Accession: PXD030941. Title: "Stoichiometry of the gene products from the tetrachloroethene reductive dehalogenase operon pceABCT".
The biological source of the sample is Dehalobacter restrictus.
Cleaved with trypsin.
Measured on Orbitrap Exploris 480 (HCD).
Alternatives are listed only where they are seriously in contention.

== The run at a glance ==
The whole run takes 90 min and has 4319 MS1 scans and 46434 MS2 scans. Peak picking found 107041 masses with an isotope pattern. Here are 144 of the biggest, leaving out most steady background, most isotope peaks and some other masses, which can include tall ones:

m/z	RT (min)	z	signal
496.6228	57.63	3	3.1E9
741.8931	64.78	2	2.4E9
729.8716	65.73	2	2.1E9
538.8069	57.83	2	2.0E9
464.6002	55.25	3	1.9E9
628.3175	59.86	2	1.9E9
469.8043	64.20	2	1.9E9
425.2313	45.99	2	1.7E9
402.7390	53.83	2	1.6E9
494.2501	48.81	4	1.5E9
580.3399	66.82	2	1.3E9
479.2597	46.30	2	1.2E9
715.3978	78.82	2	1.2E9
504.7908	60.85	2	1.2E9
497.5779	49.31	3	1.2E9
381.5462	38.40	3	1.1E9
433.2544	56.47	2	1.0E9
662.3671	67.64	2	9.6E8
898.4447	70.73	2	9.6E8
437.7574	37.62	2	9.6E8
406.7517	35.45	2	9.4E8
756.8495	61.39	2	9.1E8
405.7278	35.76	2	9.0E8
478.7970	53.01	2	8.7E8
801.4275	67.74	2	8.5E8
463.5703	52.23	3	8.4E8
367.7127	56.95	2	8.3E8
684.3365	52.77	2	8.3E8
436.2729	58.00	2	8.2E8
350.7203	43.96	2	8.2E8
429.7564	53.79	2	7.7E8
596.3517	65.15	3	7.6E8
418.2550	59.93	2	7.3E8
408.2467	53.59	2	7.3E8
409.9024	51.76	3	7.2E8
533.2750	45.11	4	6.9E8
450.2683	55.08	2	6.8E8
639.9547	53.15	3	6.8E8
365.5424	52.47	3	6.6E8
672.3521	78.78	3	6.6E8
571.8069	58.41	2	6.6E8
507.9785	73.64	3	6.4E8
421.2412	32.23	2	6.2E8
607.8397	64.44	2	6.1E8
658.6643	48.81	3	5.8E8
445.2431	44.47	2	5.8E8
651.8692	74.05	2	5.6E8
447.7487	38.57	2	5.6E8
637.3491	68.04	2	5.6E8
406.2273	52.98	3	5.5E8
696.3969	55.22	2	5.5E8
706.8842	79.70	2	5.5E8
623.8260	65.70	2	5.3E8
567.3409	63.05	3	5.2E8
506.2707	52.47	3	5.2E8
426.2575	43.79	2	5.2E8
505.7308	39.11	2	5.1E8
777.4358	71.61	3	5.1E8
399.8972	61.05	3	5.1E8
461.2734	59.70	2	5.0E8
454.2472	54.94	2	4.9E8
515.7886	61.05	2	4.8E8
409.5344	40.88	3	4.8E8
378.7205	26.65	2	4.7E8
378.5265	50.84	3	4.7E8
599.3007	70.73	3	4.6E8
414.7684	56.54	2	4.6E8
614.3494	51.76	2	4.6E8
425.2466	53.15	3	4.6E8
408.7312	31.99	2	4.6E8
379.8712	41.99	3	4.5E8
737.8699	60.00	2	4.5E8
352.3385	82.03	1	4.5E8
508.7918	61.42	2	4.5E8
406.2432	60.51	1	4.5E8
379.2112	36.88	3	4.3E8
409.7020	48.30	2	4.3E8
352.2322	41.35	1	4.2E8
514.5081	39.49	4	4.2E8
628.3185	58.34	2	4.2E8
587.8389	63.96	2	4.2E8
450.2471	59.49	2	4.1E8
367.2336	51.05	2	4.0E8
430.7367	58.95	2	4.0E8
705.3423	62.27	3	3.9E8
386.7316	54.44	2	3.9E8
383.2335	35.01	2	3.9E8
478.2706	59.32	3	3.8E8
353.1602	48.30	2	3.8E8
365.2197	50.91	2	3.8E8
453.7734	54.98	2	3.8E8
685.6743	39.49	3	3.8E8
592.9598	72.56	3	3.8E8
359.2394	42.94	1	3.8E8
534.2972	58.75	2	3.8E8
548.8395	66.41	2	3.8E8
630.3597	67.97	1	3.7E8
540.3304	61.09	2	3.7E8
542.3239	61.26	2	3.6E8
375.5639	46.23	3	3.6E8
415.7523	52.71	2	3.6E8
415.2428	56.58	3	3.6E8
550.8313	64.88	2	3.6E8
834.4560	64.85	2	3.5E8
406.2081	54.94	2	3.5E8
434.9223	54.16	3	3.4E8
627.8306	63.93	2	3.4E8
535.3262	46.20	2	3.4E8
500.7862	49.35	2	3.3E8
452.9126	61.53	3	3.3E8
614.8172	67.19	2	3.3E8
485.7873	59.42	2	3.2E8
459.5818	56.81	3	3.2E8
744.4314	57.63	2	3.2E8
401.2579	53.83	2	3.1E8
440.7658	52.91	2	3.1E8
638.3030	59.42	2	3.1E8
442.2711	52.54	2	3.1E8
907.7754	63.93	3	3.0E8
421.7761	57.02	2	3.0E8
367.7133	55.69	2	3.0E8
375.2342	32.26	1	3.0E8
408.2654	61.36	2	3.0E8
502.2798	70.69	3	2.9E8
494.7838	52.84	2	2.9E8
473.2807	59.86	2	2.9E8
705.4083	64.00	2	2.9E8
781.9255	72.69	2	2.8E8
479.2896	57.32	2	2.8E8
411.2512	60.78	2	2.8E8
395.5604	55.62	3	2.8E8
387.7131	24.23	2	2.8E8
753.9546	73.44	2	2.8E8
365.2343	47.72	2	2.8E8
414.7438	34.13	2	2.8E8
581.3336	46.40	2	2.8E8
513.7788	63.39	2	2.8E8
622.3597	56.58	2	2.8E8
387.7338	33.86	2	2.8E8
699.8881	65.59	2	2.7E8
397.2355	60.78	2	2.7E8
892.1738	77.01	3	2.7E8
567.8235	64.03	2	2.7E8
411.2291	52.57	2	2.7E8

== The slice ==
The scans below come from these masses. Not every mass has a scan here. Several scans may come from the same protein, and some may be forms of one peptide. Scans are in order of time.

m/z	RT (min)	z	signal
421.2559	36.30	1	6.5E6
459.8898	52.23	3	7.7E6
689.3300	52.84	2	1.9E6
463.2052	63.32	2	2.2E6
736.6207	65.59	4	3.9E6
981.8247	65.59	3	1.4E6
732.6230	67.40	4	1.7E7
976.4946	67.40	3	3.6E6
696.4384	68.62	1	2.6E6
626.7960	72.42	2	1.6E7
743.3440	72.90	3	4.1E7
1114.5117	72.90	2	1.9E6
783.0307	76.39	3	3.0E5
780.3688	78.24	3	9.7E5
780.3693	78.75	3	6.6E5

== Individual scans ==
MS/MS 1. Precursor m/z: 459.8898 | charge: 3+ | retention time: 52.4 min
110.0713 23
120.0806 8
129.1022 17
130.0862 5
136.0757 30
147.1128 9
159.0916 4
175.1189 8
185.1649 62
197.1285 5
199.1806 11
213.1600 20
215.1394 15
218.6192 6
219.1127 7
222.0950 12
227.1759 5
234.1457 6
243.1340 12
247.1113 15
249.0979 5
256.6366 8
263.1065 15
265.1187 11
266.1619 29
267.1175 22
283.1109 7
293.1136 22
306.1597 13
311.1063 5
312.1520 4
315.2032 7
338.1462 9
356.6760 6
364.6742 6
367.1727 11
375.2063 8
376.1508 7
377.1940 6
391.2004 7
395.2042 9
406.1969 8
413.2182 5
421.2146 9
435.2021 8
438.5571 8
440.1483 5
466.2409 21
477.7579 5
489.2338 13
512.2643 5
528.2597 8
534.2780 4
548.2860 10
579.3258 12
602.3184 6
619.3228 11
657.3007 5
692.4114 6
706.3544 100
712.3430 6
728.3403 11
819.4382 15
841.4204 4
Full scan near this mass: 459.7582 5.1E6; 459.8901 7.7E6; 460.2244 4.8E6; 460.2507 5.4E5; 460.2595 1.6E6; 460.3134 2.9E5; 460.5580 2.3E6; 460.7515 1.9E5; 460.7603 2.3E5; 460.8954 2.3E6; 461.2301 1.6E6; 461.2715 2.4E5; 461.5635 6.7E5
Leading candidate: M[Oxidation]YELLAEHKPM, probability 65% or MYELLAEHKPM[Oxidation], probability 25%
Protein: 2-hydroxyacyl-CoA dehydratase (GQ588_12615, A0A857DJ96)
Ions assigned under the best match:
y2 +PM 247.1113
y3 +K 375.2063
y4 +H 512.2643
y4++ 256.6366
y6 +AE 712.3430
y6++ 356.6760
y7++ +L 413.2182
y9++ +EL 534.2780
b2 +M[Oxidation]Y 311.1063
b3 +E 440.1483
y5-H2O++ 312.1520
b3-CH4SO 376.1508
b4-CH4SO 489.2338
b5-CH4SO 602.3184
a2 283.1109
precursor-CH4SO+++ 438.5571
imm H 110.0713
imm Y 136.0757

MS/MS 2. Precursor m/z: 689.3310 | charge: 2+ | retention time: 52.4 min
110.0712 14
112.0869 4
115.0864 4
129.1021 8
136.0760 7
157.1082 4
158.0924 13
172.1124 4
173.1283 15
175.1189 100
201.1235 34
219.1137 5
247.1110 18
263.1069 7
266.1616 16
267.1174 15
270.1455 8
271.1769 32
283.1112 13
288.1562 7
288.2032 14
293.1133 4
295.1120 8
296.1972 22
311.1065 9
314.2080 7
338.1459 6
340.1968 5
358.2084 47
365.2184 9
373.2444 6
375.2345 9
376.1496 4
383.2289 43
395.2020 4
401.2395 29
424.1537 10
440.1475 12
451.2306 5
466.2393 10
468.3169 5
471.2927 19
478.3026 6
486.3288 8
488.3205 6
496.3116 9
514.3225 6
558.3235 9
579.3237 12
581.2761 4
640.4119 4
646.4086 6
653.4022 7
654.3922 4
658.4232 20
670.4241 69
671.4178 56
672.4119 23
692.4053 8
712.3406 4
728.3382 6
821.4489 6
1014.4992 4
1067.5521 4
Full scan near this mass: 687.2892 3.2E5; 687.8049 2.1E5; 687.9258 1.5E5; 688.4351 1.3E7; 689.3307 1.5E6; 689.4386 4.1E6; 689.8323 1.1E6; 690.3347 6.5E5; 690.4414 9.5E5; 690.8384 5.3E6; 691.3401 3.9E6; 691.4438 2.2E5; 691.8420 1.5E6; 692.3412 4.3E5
Leading candidate: unassigned

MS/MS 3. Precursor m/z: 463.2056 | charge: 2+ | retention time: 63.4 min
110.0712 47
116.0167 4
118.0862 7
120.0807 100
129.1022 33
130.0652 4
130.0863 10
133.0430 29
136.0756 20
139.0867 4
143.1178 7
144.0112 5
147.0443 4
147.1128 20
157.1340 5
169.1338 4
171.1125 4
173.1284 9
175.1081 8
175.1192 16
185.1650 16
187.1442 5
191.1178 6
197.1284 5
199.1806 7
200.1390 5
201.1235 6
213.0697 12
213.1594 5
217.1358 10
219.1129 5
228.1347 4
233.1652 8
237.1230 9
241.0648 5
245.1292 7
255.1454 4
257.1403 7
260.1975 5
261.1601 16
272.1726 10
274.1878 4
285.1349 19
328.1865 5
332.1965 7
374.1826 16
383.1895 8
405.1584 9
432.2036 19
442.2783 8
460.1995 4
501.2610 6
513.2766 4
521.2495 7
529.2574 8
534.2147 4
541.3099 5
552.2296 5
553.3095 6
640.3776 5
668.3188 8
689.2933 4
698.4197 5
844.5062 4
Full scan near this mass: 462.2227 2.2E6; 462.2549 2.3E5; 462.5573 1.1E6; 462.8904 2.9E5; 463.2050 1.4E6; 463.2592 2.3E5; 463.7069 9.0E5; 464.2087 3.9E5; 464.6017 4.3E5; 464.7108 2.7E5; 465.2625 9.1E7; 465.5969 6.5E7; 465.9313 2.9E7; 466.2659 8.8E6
Leading candidate: C[Carbamidomethyl]PFFHFA, probability 85%
Protein: 2-hydroxyacyl-CoA dehydratase (GQ588_12615, A0A857DJ96)
Ions assigned:
y2 +FA 237.1230
y3 +H 374.1826
y4 +F 521.2495
y5 +F 668.3188
y6++ +P 383.1895
b3 +C[Carbamidomethyl]PF 405.1584
b4 +F 552.2296
y2-H2O 219.1129
b4-H2O 534.2147
a1 133.0430
int FFH 432.2036
int PFFH 529.2574
imm H 110.0712
imm F 120.0807

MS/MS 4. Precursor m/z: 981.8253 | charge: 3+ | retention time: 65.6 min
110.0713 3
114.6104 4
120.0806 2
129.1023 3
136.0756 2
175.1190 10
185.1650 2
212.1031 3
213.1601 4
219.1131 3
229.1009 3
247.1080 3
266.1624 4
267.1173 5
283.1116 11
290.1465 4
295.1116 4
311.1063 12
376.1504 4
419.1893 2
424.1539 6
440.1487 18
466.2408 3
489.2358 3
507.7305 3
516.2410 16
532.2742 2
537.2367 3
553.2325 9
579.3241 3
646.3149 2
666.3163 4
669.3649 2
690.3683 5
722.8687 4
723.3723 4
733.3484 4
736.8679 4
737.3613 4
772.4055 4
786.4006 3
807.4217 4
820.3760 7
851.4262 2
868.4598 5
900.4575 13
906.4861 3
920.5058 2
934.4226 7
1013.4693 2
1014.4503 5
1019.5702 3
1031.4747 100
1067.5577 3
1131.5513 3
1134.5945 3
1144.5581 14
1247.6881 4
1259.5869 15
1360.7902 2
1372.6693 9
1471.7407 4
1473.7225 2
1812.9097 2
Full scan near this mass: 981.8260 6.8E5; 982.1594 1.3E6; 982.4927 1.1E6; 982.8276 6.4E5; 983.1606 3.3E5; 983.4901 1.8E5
Leading candidate: M[Oxidation]YELLAEHKPMIVLDIPNSSNLEDR, probability 99%
Protein: 2-hydroxyacyl-CoA dehydratase (GQ588_12615, A0A857DJ96)
Ions assigned:
y1 +R 175.1190
y2 +D 290.1465
y3 +E 419.1893
y4 +L 532.2742
y5 +N 646.3149
y6 +S 733.3484
y7 +S 820.3760
y8 +N 934.4226
y9 +P 1031.4747
y9++ 516.2410
y10 +I 1144.5581
y11 +D 1259.5869
y12 +L 1372.6693
y13 +V 1471.7407
y16 +PMI 1812.9097
b2 +M[Oxidation]Y 311.1063
b3 +E 440.1487
b4 +L 553.2325
b5 +L 666.3163
b6 +A 737.3613
b9 +EHK 1131.5513
b12++ +PMI 736.8679
b13++ +V 786.4006
b15++ +LD 900.4575
y9-H2O 1013.4693
y9-NH3 1014.4503
y9-NH3++ 507.7305
b2-CH4SO 247.1080
b3-CH4SO 376.1504
b4-CH4SO 489.2358
b9-CH4SO 1067.5577
a2 283.1116
int IV-CO 185.1650
int PN 212.1031
int IV 213.1601
int PM 229.1009
int HK 266.1624
int AEHK 466.2408
int PMIVLD 669.3649
imm H 110.0713
imm Y 136.0756

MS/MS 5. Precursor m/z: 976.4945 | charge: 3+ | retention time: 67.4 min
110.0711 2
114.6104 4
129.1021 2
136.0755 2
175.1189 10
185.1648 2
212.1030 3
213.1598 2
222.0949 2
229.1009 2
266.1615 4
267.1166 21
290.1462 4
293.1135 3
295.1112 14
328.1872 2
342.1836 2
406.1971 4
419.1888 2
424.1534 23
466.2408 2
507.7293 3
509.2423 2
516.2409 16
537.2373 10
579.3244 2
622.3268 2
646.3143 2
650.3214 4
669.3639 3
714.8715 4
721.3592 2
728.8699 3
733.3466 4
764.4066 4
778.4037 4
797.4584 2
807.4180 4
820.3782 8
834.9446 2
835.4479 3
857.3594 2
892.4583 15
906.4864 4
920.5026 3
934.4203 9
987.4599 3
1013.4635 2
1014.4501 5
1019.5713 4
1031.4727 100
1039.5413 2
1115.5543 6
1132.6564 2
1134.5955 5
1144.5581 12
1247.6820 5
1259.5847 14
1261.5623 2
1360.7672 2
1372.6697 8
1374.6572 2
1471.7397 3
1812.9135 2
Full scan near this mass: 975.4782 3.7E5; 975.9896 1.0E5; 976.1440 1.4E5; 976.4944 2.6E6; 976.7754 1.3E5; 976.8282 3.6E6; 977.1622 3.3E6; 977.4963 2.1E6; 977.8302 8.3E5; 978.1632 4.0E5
Compared with scan 4, this peptide measures about 15.99 Da lighter. Recurring here: that scan's y8, y9, y9++, y10, y11, y12, y13 and y16. Moved by the same mass: that scan's b2 to 295.1112, b3 to 424.1534, b4 to 537.2373, b5 to 650.3214, b6 to 721.3592.
Leading candidate: MYELLAEHKPMIVLDIPNSSNLEDR, probability 99%
Protein: 2-hydroxyacyl-CoA dehydratase (GQ588_12615, A0A857DJ96)
Ions assigned:
y1 +R 175.1189
y2 +D 290.1462
y3 +E 419.1888
y5 +NL 646.3143
y6 +S 733.3466
y7 +S 820.3782
y8 +N 934.4203
y9 +P 1031.4727
y9++ 516.2409
y10 +I 1144.5581
y11 +D 1259.5847
y12 +L 1372.6697
y13 +V 1471.7397
y16 +PMI 1812.9135
y18++ +HK 1039.5413
y22+++ 835.4479
b2 +MY 295.1112
b3 +E 424.1534
b4 +L 537.2373
b5 +L 650.3214
b6 +A 721.3592
b8 +EH 987.4599
b9 +K 1115.5543
b12++ +PMI 728.8699
b13++ +V 778.4037
b14++ +L 834.9446
b15++ +D 892.4583
y9-H2O 1013.4635
y9-NH3 1014.4501
y9-NH3++ 507.7293
a2 267.1166
a4 509.2423
a5 622.3268
int IV-CO 185.1648
int PN 212.1030
int IV 213.1598
int PM 229.1009
int HK 266.1615
int YE 293.1135
int VLD 328.1872
int PMI 342.1836
int YEL 406.1971
int AEHK 466.2408
int PMIVLD 669.3639
imm H 110.0711
imm Y 136.0755

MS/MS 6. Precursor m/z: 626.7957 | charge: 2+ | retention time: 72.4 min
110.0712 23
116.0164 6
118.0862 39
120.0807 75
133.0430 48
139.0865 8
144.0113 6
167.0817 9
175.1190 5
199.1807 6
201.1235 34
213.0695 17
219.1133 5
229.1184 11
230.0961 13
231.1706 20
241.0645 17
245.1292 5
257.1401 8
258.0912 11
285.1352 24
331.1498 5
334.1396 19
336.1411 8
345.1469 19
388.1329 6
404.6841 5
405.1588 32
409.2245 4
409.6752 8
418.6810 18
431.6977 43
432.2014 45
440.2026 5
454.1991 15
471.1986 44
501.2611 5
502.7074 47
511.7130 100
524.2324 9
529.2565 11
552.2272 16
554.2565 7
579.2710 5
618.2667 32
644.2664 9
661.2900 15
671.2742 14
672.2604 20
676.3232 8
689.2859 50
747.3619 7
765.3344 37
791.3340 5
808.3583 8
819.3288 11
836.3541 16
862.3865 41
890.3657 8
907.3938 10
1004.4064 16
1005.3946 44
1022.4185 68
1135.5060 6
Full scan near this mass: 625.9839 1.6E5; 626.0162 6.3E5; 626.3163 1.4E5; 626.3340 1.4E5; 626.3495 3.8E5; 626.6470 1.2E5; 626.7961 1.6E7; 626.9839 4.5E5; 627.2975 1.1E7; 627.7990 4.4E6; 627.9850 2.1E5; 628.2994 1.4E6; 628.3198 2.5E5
Leading candidate: C[Carbamidomethyl]PFFHFADIV, probability 99%
Protein: 2-hydroxyacyl-CoA dehydratase (GQ588_12615, A0A857DJ96)
Ions assigned:
y1 +V 118.0862
y2 +I 231.1706
b2 +C[Carbamidomethyl]P 258.0912
b3 +F 405.1588
b4 +F 552.2272
b5 +H 689.2859
b5++ 345.1469
b6 +F 836.3541
b6++ 418.6810
b7 +A 907.3938
b7++ 454.1991
b8 +D 1022.4185
b8++ 511.7130
b9 +I 1135.5060
b5-H2O 671.2742
b5-H2O++ 336.1411
b6-H2O++ 409.6752
b8-H2O 1004.4064
b8-H2O++ 502.7074
a1 133.0430
a2 230.0961
a4 524.2324
a5 661.2900
a6 808.3583
int DI-CO 201.1235
int FA 219.1133
int DI 229.1184
int PF 245.1292
int FH-CO 257.1401
int FH 285.1352
int FAD 334.1396
int FFH 432.2014
int HFAD 471.1986
int PFFH 529.2565
int FFHF 579.2710
int PFFHF 676.3232
int PFFHFA 747.3619
imm H 110.0712
imm F 120.0807

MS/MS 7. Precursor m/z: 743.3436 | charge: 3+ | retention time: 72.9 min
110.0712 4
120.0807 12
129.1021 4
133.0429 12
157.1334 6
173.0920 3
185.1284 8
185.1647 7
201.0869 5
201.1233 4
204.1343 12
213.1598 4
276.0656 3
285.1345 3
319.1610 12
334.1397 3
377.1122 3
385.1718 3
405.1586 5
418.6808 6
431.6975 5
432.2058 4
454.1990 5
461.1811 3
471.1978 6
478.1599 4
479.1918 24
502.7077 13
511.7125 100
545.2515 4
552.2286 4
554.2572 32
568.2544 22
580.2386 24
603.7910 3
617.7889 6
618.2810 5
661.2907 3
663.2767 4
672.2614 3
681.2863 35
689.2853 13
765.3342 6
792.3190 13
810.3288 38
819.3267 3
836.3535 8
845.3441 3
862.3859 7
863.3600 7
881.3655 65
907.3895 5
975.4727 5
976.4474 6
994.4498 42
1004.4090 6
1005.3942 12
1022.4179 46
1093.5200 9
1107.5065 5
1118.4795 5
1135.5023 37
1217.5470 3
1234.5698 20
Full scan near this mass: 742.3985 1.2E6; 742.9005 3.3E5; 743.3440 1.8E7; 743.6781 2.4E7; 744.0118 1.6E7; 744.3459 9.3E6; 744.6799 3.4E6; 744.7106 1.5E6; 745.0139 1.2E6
Relative to scan 6, the neutral mass is about 975.43 Da heavier. The peaks in common include scan 6's b5, b6, b6++, b7, b7++, b8, b8++ and b9. Moved by the same mass: scan 6's y1 to 1093.5200 (y10 here).
Leading candidate: C[Carbamidomethyl]PFFHFADIVLAETTC[Carbamidomethyl]DGK, probability 99%
Protein: 2-hydroxyacyl-CoA dehydratase (GQ588_12615, A0A857DJ96)
Ions assigned:
y2 +GK 204.1343
y3 +D 319.1610
y4 +C[Carbamidomethyl] 479.1918
y5 +T 580.2386
y6 +T 681.2863
y7 +E 810.3288
y8 +A 881.3655
y9 +L 994.4498
y10 +V 1093.5200
b3 +C[Carbamidomethyl]PF 405.1586
b4 +F 552.2286
b5 +H 689.2853
b6 +F 836.3535
b6++ 418.6808
b7 +A 907.3895
b7++ 454.1990
b8 +D 1022.4179
b8++ 511.7125
b9 +I 1135.5023
b9++ 568.2544
b10 +V 1234.5698
b10++ 617.7889
y1-H2O 129.1021
y4-H2O 461.1811
y6-H2O 663.2767
y7-H2O 792.3190
y8-H2O 863.3600
y9-H2O 976.4474
b8-H2O 1004.4090
b8-H2O++ 502.7077
a1 133.0429
a5 661.2907
a9 1107.5065
int LA-CO 157.1334
int AE-CO 173.0920
int LA 185.1284
int IV-CO 185.1647
int AE 201.0869
int IV 213.1598
int C[Carbamidomethyl]D 276.0656
int FH 285.1345
int FAD 334.1397
int TC[Carbamidomethyl]D 377.1122
int FFH 432.2058
int HFAD 471.1978
int TTC[Carbamidomethyl]D 478.1599
imm H 110.0712
imm F 120.0807

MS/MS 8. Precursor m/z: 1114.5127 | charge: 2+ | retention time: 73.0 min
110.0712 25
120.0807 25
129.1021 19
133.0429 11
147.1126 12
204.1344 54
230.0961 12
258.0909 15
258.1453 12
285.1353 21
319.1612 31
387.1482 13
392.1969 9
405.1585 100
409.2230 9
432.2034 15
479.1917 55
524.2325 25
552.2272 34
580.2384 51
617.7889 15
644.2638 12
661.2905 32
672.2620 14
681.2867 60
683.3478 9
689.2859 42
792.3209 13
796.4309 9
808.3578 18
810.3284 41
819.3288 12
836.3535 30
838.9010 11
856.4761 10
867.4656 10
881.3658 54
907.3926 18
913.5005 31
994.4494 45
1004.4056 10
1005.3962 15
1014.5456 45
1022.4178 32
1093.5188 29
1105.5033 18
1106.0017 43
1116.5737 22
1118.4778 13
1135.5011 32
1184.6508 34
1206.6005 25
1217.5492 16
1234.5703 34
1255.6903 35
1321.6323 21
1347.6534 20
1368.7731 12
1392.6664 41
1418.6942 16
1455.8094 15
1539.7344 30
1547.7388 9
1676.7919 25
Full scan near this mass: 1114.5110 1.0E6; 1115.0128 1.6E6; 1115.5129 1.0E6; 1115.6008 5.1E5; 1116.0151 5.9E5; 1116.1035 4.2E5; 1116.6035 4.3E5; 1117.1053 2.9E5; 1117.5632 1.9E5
Same neutral mass as scan 7, in a different charge state and at about the same time. Shared peaks include scan 7's y3, y4, y5, y6, y7, y8, y9 and y10.
Leading candidate: C[Carbamidomethyl]PFFHFADIVLAETTC[Carbamidomethyl]DGK, probability 99%
Protein: 2-hydroxyacyl-CoA dehydratase (GQ588_12615, A0A857DJ96)
Ions assigned:
y1 +K 147.1126
y2 +G 204.1344
y3 +D 319.1612
y4 +C[Carbamidomethyl] 479.1917
y5 +T 580.2384
y6 +T 681.2867
y7 +E 810.3284
y8 +A 881.3658
y9 +L 994.4494
y10 +V 1093.5188
y11 +I 1206.6005
y12 +D 1321.6323
y13 +A 1392.6664
y14 +F 1539.7344
y15 +H 1676.7919
y15++ 838.9010
b2 +C[Carbamidomethyl]P 258.0909
b3 +F 405.1585
b4 +F 552.2272
b5 +H 689.2859
b6 +F 836.3535
b7 +A 907.3926
b8 +D 1022.4178
b9 +I 1135.5011
b10 +V 1234.5703
b10++ 617.7889
b11 +L 1347.6534
b12 +A 1418.6942
b13 +E 1547.7388
y1-H2O 129.1021
y7-H2O 792.3209
b3-H2O 387.1482
b8-H2O 1004.4056
a1 133.0429
a2 230.0961
a4 524.2325
a5 661.2905
a6 808.3578
precursor-H2O++ 1105.5033
precursor-NH3++ 1106.0017
int FH 285.1353
int PFF 392.1969
int FFH 432.2034
imm H 110.0712
imm F 120.0807

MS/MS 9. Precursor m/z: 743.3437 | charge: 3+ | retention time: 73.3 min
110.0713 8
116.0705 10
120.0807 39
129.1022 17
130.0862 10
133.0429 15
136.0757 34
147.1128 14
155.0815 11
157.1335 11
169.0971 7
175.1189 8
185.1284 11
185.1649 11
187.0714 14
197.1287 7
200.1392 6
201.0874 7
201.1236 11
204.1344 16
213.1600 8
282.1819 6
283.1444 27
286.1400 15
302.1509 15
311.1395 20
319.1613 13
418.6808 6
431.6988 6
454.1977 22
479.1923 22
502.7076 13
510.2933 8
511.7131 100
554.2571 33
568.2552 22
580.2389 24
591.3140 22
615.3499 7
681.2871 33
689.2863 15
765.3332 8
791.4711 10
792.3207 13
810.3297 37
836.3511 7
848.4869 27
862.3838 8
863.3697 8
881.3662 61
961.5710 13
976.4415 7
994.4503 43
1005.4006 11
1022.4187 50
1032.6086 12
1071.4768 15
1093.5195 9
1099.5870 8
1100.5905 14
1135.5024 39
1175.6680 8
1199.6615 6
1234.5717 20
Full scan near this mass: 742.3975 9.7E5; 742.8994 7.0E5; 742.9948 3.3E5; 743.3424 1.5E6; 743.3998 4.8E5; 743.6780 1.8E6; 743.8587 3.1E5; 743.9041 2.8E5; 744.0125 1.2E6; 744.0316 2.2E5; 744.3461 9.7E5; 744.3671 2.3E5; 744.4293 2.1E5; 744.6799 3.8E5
The same precursor as scan 7 and at about the same time. Shared peaks include scan 7's y3, y4, y5, y6, y7, y8, y9 and y10.
Leading candidate: C[Carbamidomethyl]PFFHFADIVLAETTC[Carbamidomethyl]DGK, probability 99%
Protein: 2-hydroxyacyl-CoA dehydratase (GQ588_12615, A0A857DJ96)
Ions assigned:
y1 +K 147.1128
y2 +G 204.1344
y3 +D 319.1613
y4 +C[Carbamidomethyl] 479.1923
y5 +T 580.2389
y6 +T 681.2871
y7 +E 810.3297
y8 +A 881.3662
y9 +L 994.4503
y10 +V 1093.5195
b5 689.2863
b6 +F 836.3511
b6++ 418.6808
b7++ +A 454.1977
b8 +D 1022.4187
b8++ 511.7131
b9 +I 1135.5024
b9++ 568.2552
b10 +V 1234.5717
y1-H2O 129.1022
y1-NH3 130.0862
y7-H2O 792.3207
y9-H2O 976.4415
b8-H2O++ 502.7076
a1 133.0429
int LA-CO 157.1335
int LA 185.1284
int IV-CO 185.1649
int AD 187.0714
int AE 201.0874
int IV 213.1600
imm H 110.0713
imm F 120.0807

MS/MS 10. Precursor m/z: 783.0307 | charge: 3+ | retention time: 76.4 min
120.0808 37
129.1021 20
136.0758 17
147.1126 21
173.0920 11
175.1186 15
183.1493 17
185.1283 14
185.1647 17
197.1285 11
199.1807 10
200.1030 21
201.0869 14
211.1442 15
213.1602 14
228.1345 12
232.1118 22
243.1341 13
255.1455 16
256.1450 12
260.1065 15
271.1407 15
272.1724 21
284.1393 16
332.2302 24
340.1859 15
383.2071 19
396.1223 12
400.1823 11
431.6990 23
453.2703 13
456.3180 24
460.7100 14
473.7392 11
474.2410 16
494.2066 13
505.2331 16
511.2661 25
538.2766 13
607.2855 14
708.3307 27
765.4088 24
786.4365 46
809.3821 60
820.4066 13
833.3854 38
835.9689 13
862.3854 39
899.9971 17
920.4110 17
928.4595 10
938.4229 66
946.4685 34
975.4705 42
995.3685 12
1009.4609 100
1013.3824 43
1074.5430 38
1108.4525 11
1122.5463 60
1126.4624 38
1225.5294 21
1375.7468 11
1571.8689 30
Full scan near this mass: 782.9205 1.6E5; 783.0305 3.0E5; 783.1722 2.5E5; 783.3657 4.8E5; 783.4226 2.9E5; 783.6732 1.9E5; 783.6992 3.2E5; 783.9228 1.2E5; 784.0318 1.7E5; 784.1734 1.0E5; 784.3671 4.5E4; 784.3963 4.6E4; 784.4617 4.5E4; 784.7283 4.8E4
Leading candidate: C[Trioxidation]PFFHFADIVLAETTC[Carbamidomethyl]DGKK, probability 85%
Protein: 2-hydroxyacyl-CoA dehydratase (GQ588_12615, A0A857DJ96)
Ions assigned:
y1 +K 147.1126
y3 +GK 332.2302
y5 +C[Carbamidomethyl]D 607.2855
y6 +T 708.3307
y7 +T 809.3821
y8 +E 938.4229
y9 +A 1009.4609
y9++ 505.2331
y10 +L 1122.5463
b3 +C[Trioxidation]PF 396.1223
b8 1013.3824
b9 +I 1126.4624
b10 +V 1225.5294
y1-H2O 129.1021
y8-H2O 920.4110
y8-H2O++ 460.7100
b8-H2O 995.3685
b9-H2O 1108.4525
int AE-CO 173.0920
int LA 185.1283
int IV-CO 185.1647
int AE 201.0869
int IV 213.1602
imm F 120.0808

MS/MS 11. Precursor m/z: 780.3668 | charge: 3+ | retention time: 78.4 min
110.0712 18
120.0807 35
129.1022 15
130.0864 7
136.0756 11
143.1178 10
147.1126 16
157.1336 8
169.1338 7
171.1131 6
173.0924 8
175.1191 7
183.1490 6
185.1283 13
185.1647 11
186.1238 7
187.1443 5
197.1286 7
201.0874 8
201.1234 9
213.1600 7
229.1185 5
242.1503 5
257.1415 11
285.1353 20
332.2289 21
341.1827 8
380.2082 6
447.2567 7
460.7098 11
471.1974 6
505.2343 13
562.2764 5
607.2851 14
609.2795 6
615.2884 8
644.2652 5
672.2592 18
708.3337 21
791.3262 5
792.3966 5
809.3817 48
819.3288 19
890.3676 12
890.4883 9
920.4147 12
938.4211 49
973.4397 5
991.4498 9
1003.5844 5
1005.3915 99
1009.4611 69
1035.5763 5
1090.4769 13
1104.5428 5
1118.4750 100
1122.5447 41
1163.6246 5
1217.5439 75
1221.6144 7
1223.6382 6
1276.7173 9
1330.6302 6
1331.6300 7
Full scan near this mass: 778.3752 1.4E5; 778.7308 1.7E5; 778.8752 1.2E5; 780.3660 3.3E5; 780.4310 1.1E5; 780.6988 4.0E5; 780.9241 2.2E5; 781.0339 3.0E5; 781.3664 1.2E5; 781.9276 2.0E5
Relative to scan 10, the neutral mass is about 7.99 Da lighter. Shared peaks include that scan's y3, y5, y6, y7, y8, y9, y9++ and y10. Shifted by that mass: scan 10's b8 to 1005.3915, b9 to 1118.4750, b10 to 1217.5439.
Leading candidate: C[Pyro-carbamidomethyl]PFFHFADIVLAETTC[Carbamidomethyl]DGKK, probability 70%
Protein: 2-hydroxyacyl-CoA dehydratase (GQ588_12615, A0A857DJ96), if the peptide is right
Ions assigned:
y1 +K 147.1126
y3 +GK 332.2289
y4 +D 447.2567
y5 +C[Carbamidomethyl] 607.2851
y6 +T 708.3337
y7 +T 809.3817
y8 +E 938.4211
y9 +A 1009.4611
y9++ 505.2343
y10 +L 1122.5447
y11 +V 1221.6144
b5 672.2592
b6 +F 819.3288
b7 +A 890.3676
b8 +D 1005.3915
b9 +I 1118.4750
b10 +V 1217.5439
b10++ 609.2795
b11 +L 1330.6302
y1-H2O 129.1022
y1-NH3 130.0864
y8-H2O 920.4147
y8-H2O++ 460.7098
y9-H2O 991.4498
y10-H2O 1104.5428
a5 644.2652
a9 1090.4769
int LA-CO 157.1336
int AE-CO 173.0924
int LA 185.1283
int IV-CO 185.1647
int GK 186.1238
int AE 201.0874
int DI-CO 201.1234
int IV 213.1600
int DI 229.1185
int FH-CO 257.1415
int FH 285.1353
int HFAD 471.1974
imm H 110.0712
imm F 120.0807
b11 isotope 1331.6300

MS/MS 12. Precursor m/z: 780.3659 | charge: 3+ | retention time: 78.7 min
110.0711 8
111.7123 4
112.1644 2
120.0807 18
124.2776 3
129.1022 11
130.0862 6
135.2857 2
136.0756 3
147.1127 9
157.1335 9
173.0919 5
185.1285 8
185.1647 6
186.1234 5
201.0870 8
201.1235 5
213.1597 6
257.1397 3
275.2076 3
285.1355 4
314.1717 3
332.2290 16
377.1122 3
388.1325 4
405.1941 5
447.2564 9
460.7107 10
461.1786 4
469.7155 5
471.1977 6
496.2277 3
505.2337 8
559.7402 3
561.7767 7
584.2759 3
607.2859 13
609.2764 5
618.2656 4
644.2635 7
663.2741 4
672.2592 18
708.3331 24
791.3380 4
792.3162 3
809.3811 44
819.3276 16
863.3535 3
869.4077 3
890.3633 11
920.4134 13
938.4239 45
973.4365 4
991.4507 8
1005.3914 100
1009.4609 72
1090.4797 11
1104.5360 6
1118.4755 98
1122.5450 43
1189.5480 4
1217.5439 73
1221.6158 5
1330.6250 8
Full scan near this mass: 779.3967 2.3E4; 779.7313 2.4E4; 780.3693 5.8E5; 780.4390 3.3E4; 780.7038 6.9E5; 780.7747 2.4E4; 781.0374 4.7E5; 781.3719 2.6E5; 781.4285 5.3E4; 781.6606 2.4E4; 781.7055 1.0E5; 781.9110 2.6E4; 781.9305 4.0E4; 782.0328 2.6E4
Relative to scan 10, this peptide measures about 7.99 Da lighter. Recurring here: scan 10's y3, y5, y6, y7, y8, y9, y9++ and y10. Shifted by that mass: that scan's b3 to 388.1325, b8 to 1005.3914, b9 to 1118.4755, b10 to 1217.5439.
Leading candidate: C[Pyro-carbamidomethyl]PFFHFADIVLAETTC[Carbamidomethyl]DGKK, probability 70%
Protein: 2-hydroxyacyl-CoA dehydratase (GQ588_12615, A0A857DJ96), if the peptide is right
Ions assigned:
y1 +K 147.1127
y2 +K 275.2076
y3 +G 332.2290
y4 +D 447.2564
y5 +C[Carbamidomethyl] 607.2859
y6 +T 708.3331
y7 +T 809.3811
y7++ 405.1941
y8 +E 938.4239
y8++ 469.7155
y9 +A 1009.4609
y9++ 505.2337
y10 +L 1122.5450
y10++ 561.7767
y11 +V 1221.6158
b3 +C[Pyro-carbamidomethyl]PF 388.1325
b5 +FH 672.2592
b6 +F 819.3276
b7 +A 890.3633
b8 +D 1005.3914
b9 +I 1118.4755
b9++ 559.7402
b10 +V 1217.5439
b10++ 609.2764
b11 +L 1330.6250
y1-H2O 129.1022
y1-NH3 130.0862
y8-H2O 920.4134
y8-H2O++ 460.7107
y9-H2O 991.4507
y9-H2O++ 496.2277
y10-H2O 1104.5360
a5 644.2635
a6 791.3380
a9 1090.4797
a10 1189.5480
int LA-CO 157.1335
int AE-CO 173.0919
int LA 185.1285
int IV-CO 185.1647
int GK 186.1234
int AE 201.0870
int IV 213.1597
int FH-CO 257.1397
int FH 285.1355
int LAE 314.1717
int TC[Carbamidomethyl]D 377.1122
int C[Carbamidomethyl]DGK 461.1786
int HFAD 471.1977
imm H 110.0711
imm F 120.0807

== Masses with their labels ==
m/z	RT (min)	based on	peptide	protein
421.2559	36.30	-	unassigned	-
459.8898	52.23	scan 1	M[Oxidation]YELLAEHKPM (site uncertain)	2-hydroxyacyl-CoA dehydratase (A0A857DJ96)
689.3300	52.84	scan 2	unassigned	-
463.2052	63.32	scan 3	C[Carbamidomethyl]PFFHFA	2-hydroxyacyl-CoA dehydratase (A0A857DJ96)
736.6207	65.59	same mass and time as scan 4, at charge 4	M[Oxidation]YELLAEHKPMIVLDIPNSSNLEDR	2-hydroxyacyl-CoA dehydratase (A0A857DJ96)
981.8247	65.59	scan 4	M[Oxidation]YELLAEHKPMIVLDIPNSSNLEDR	2-hydroxyacyl-CoA dehydratase (A0A857DJ96)
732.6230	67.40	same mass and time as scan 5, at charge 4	MYELLAEHKPMIVLDIPNSSNLEDR	2-hydroxyacyl-CoA dehydratase (A0A857DJ96)
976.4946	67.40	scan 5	MYELLAEHKPMIVLDIPNSSNLEDR	2-hydroxyacyl-CoA dehydratase (A0A857DJ96)
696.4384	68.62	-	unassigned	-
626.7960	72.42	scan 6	C[Carbamidomethyl]PFFHFADIV	2-hydroxyacyl-CoA dehydratase (A0A857DJ96)
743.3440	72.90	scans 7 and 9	C[Carbamidomethyl]PFFHFADIVLAETTC[Carbamidomethyl]DGK	2-hydroxyacyl-CoA dehydratase (A0A857DJ96)
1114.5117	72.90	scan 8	C[Carbamidomethyl]PFFHFADIVLAETTC[Carbamidomethyl]DGK	2-hydroxyacyl-CoA dehydratase (A0A857DJ96)
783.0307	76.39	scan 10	C[Trioxidation]PFFHFADIVLAETTC[Carbamidomethyl]DGKK	2-hydroxyacyl-CoA dehydratase (A0A857DJ96)
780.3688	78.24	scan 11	C[Pyro-carbamidomethyl]PFFHFADIVLAETTC[Carbamidomethyl]DGKK (uncertain)	2-hydroxyacyl-CoA dehydratase (A0A857DJ96), if the peptide is right
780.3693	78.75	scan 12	C[Pyro-carbamidomethyl]PFFHFADIVLAETTC[Carbamidomethyl]DGKK (uncertain)	2-hydroxyacyl-CoA dehydratase (A0A857DJ96), if the peptide is right

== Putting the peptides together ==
- Scans 1, 3, 4, 5, 6, 7, 8, 9 and 10: 6 peptides of 2-hydroxyacyl-CoA dehydratase (GQ588_12615, A0A857DJ96). These scans cover residues 88-107 and 109-133 of its 380 residues. Scans 11 and 12 may belong here too.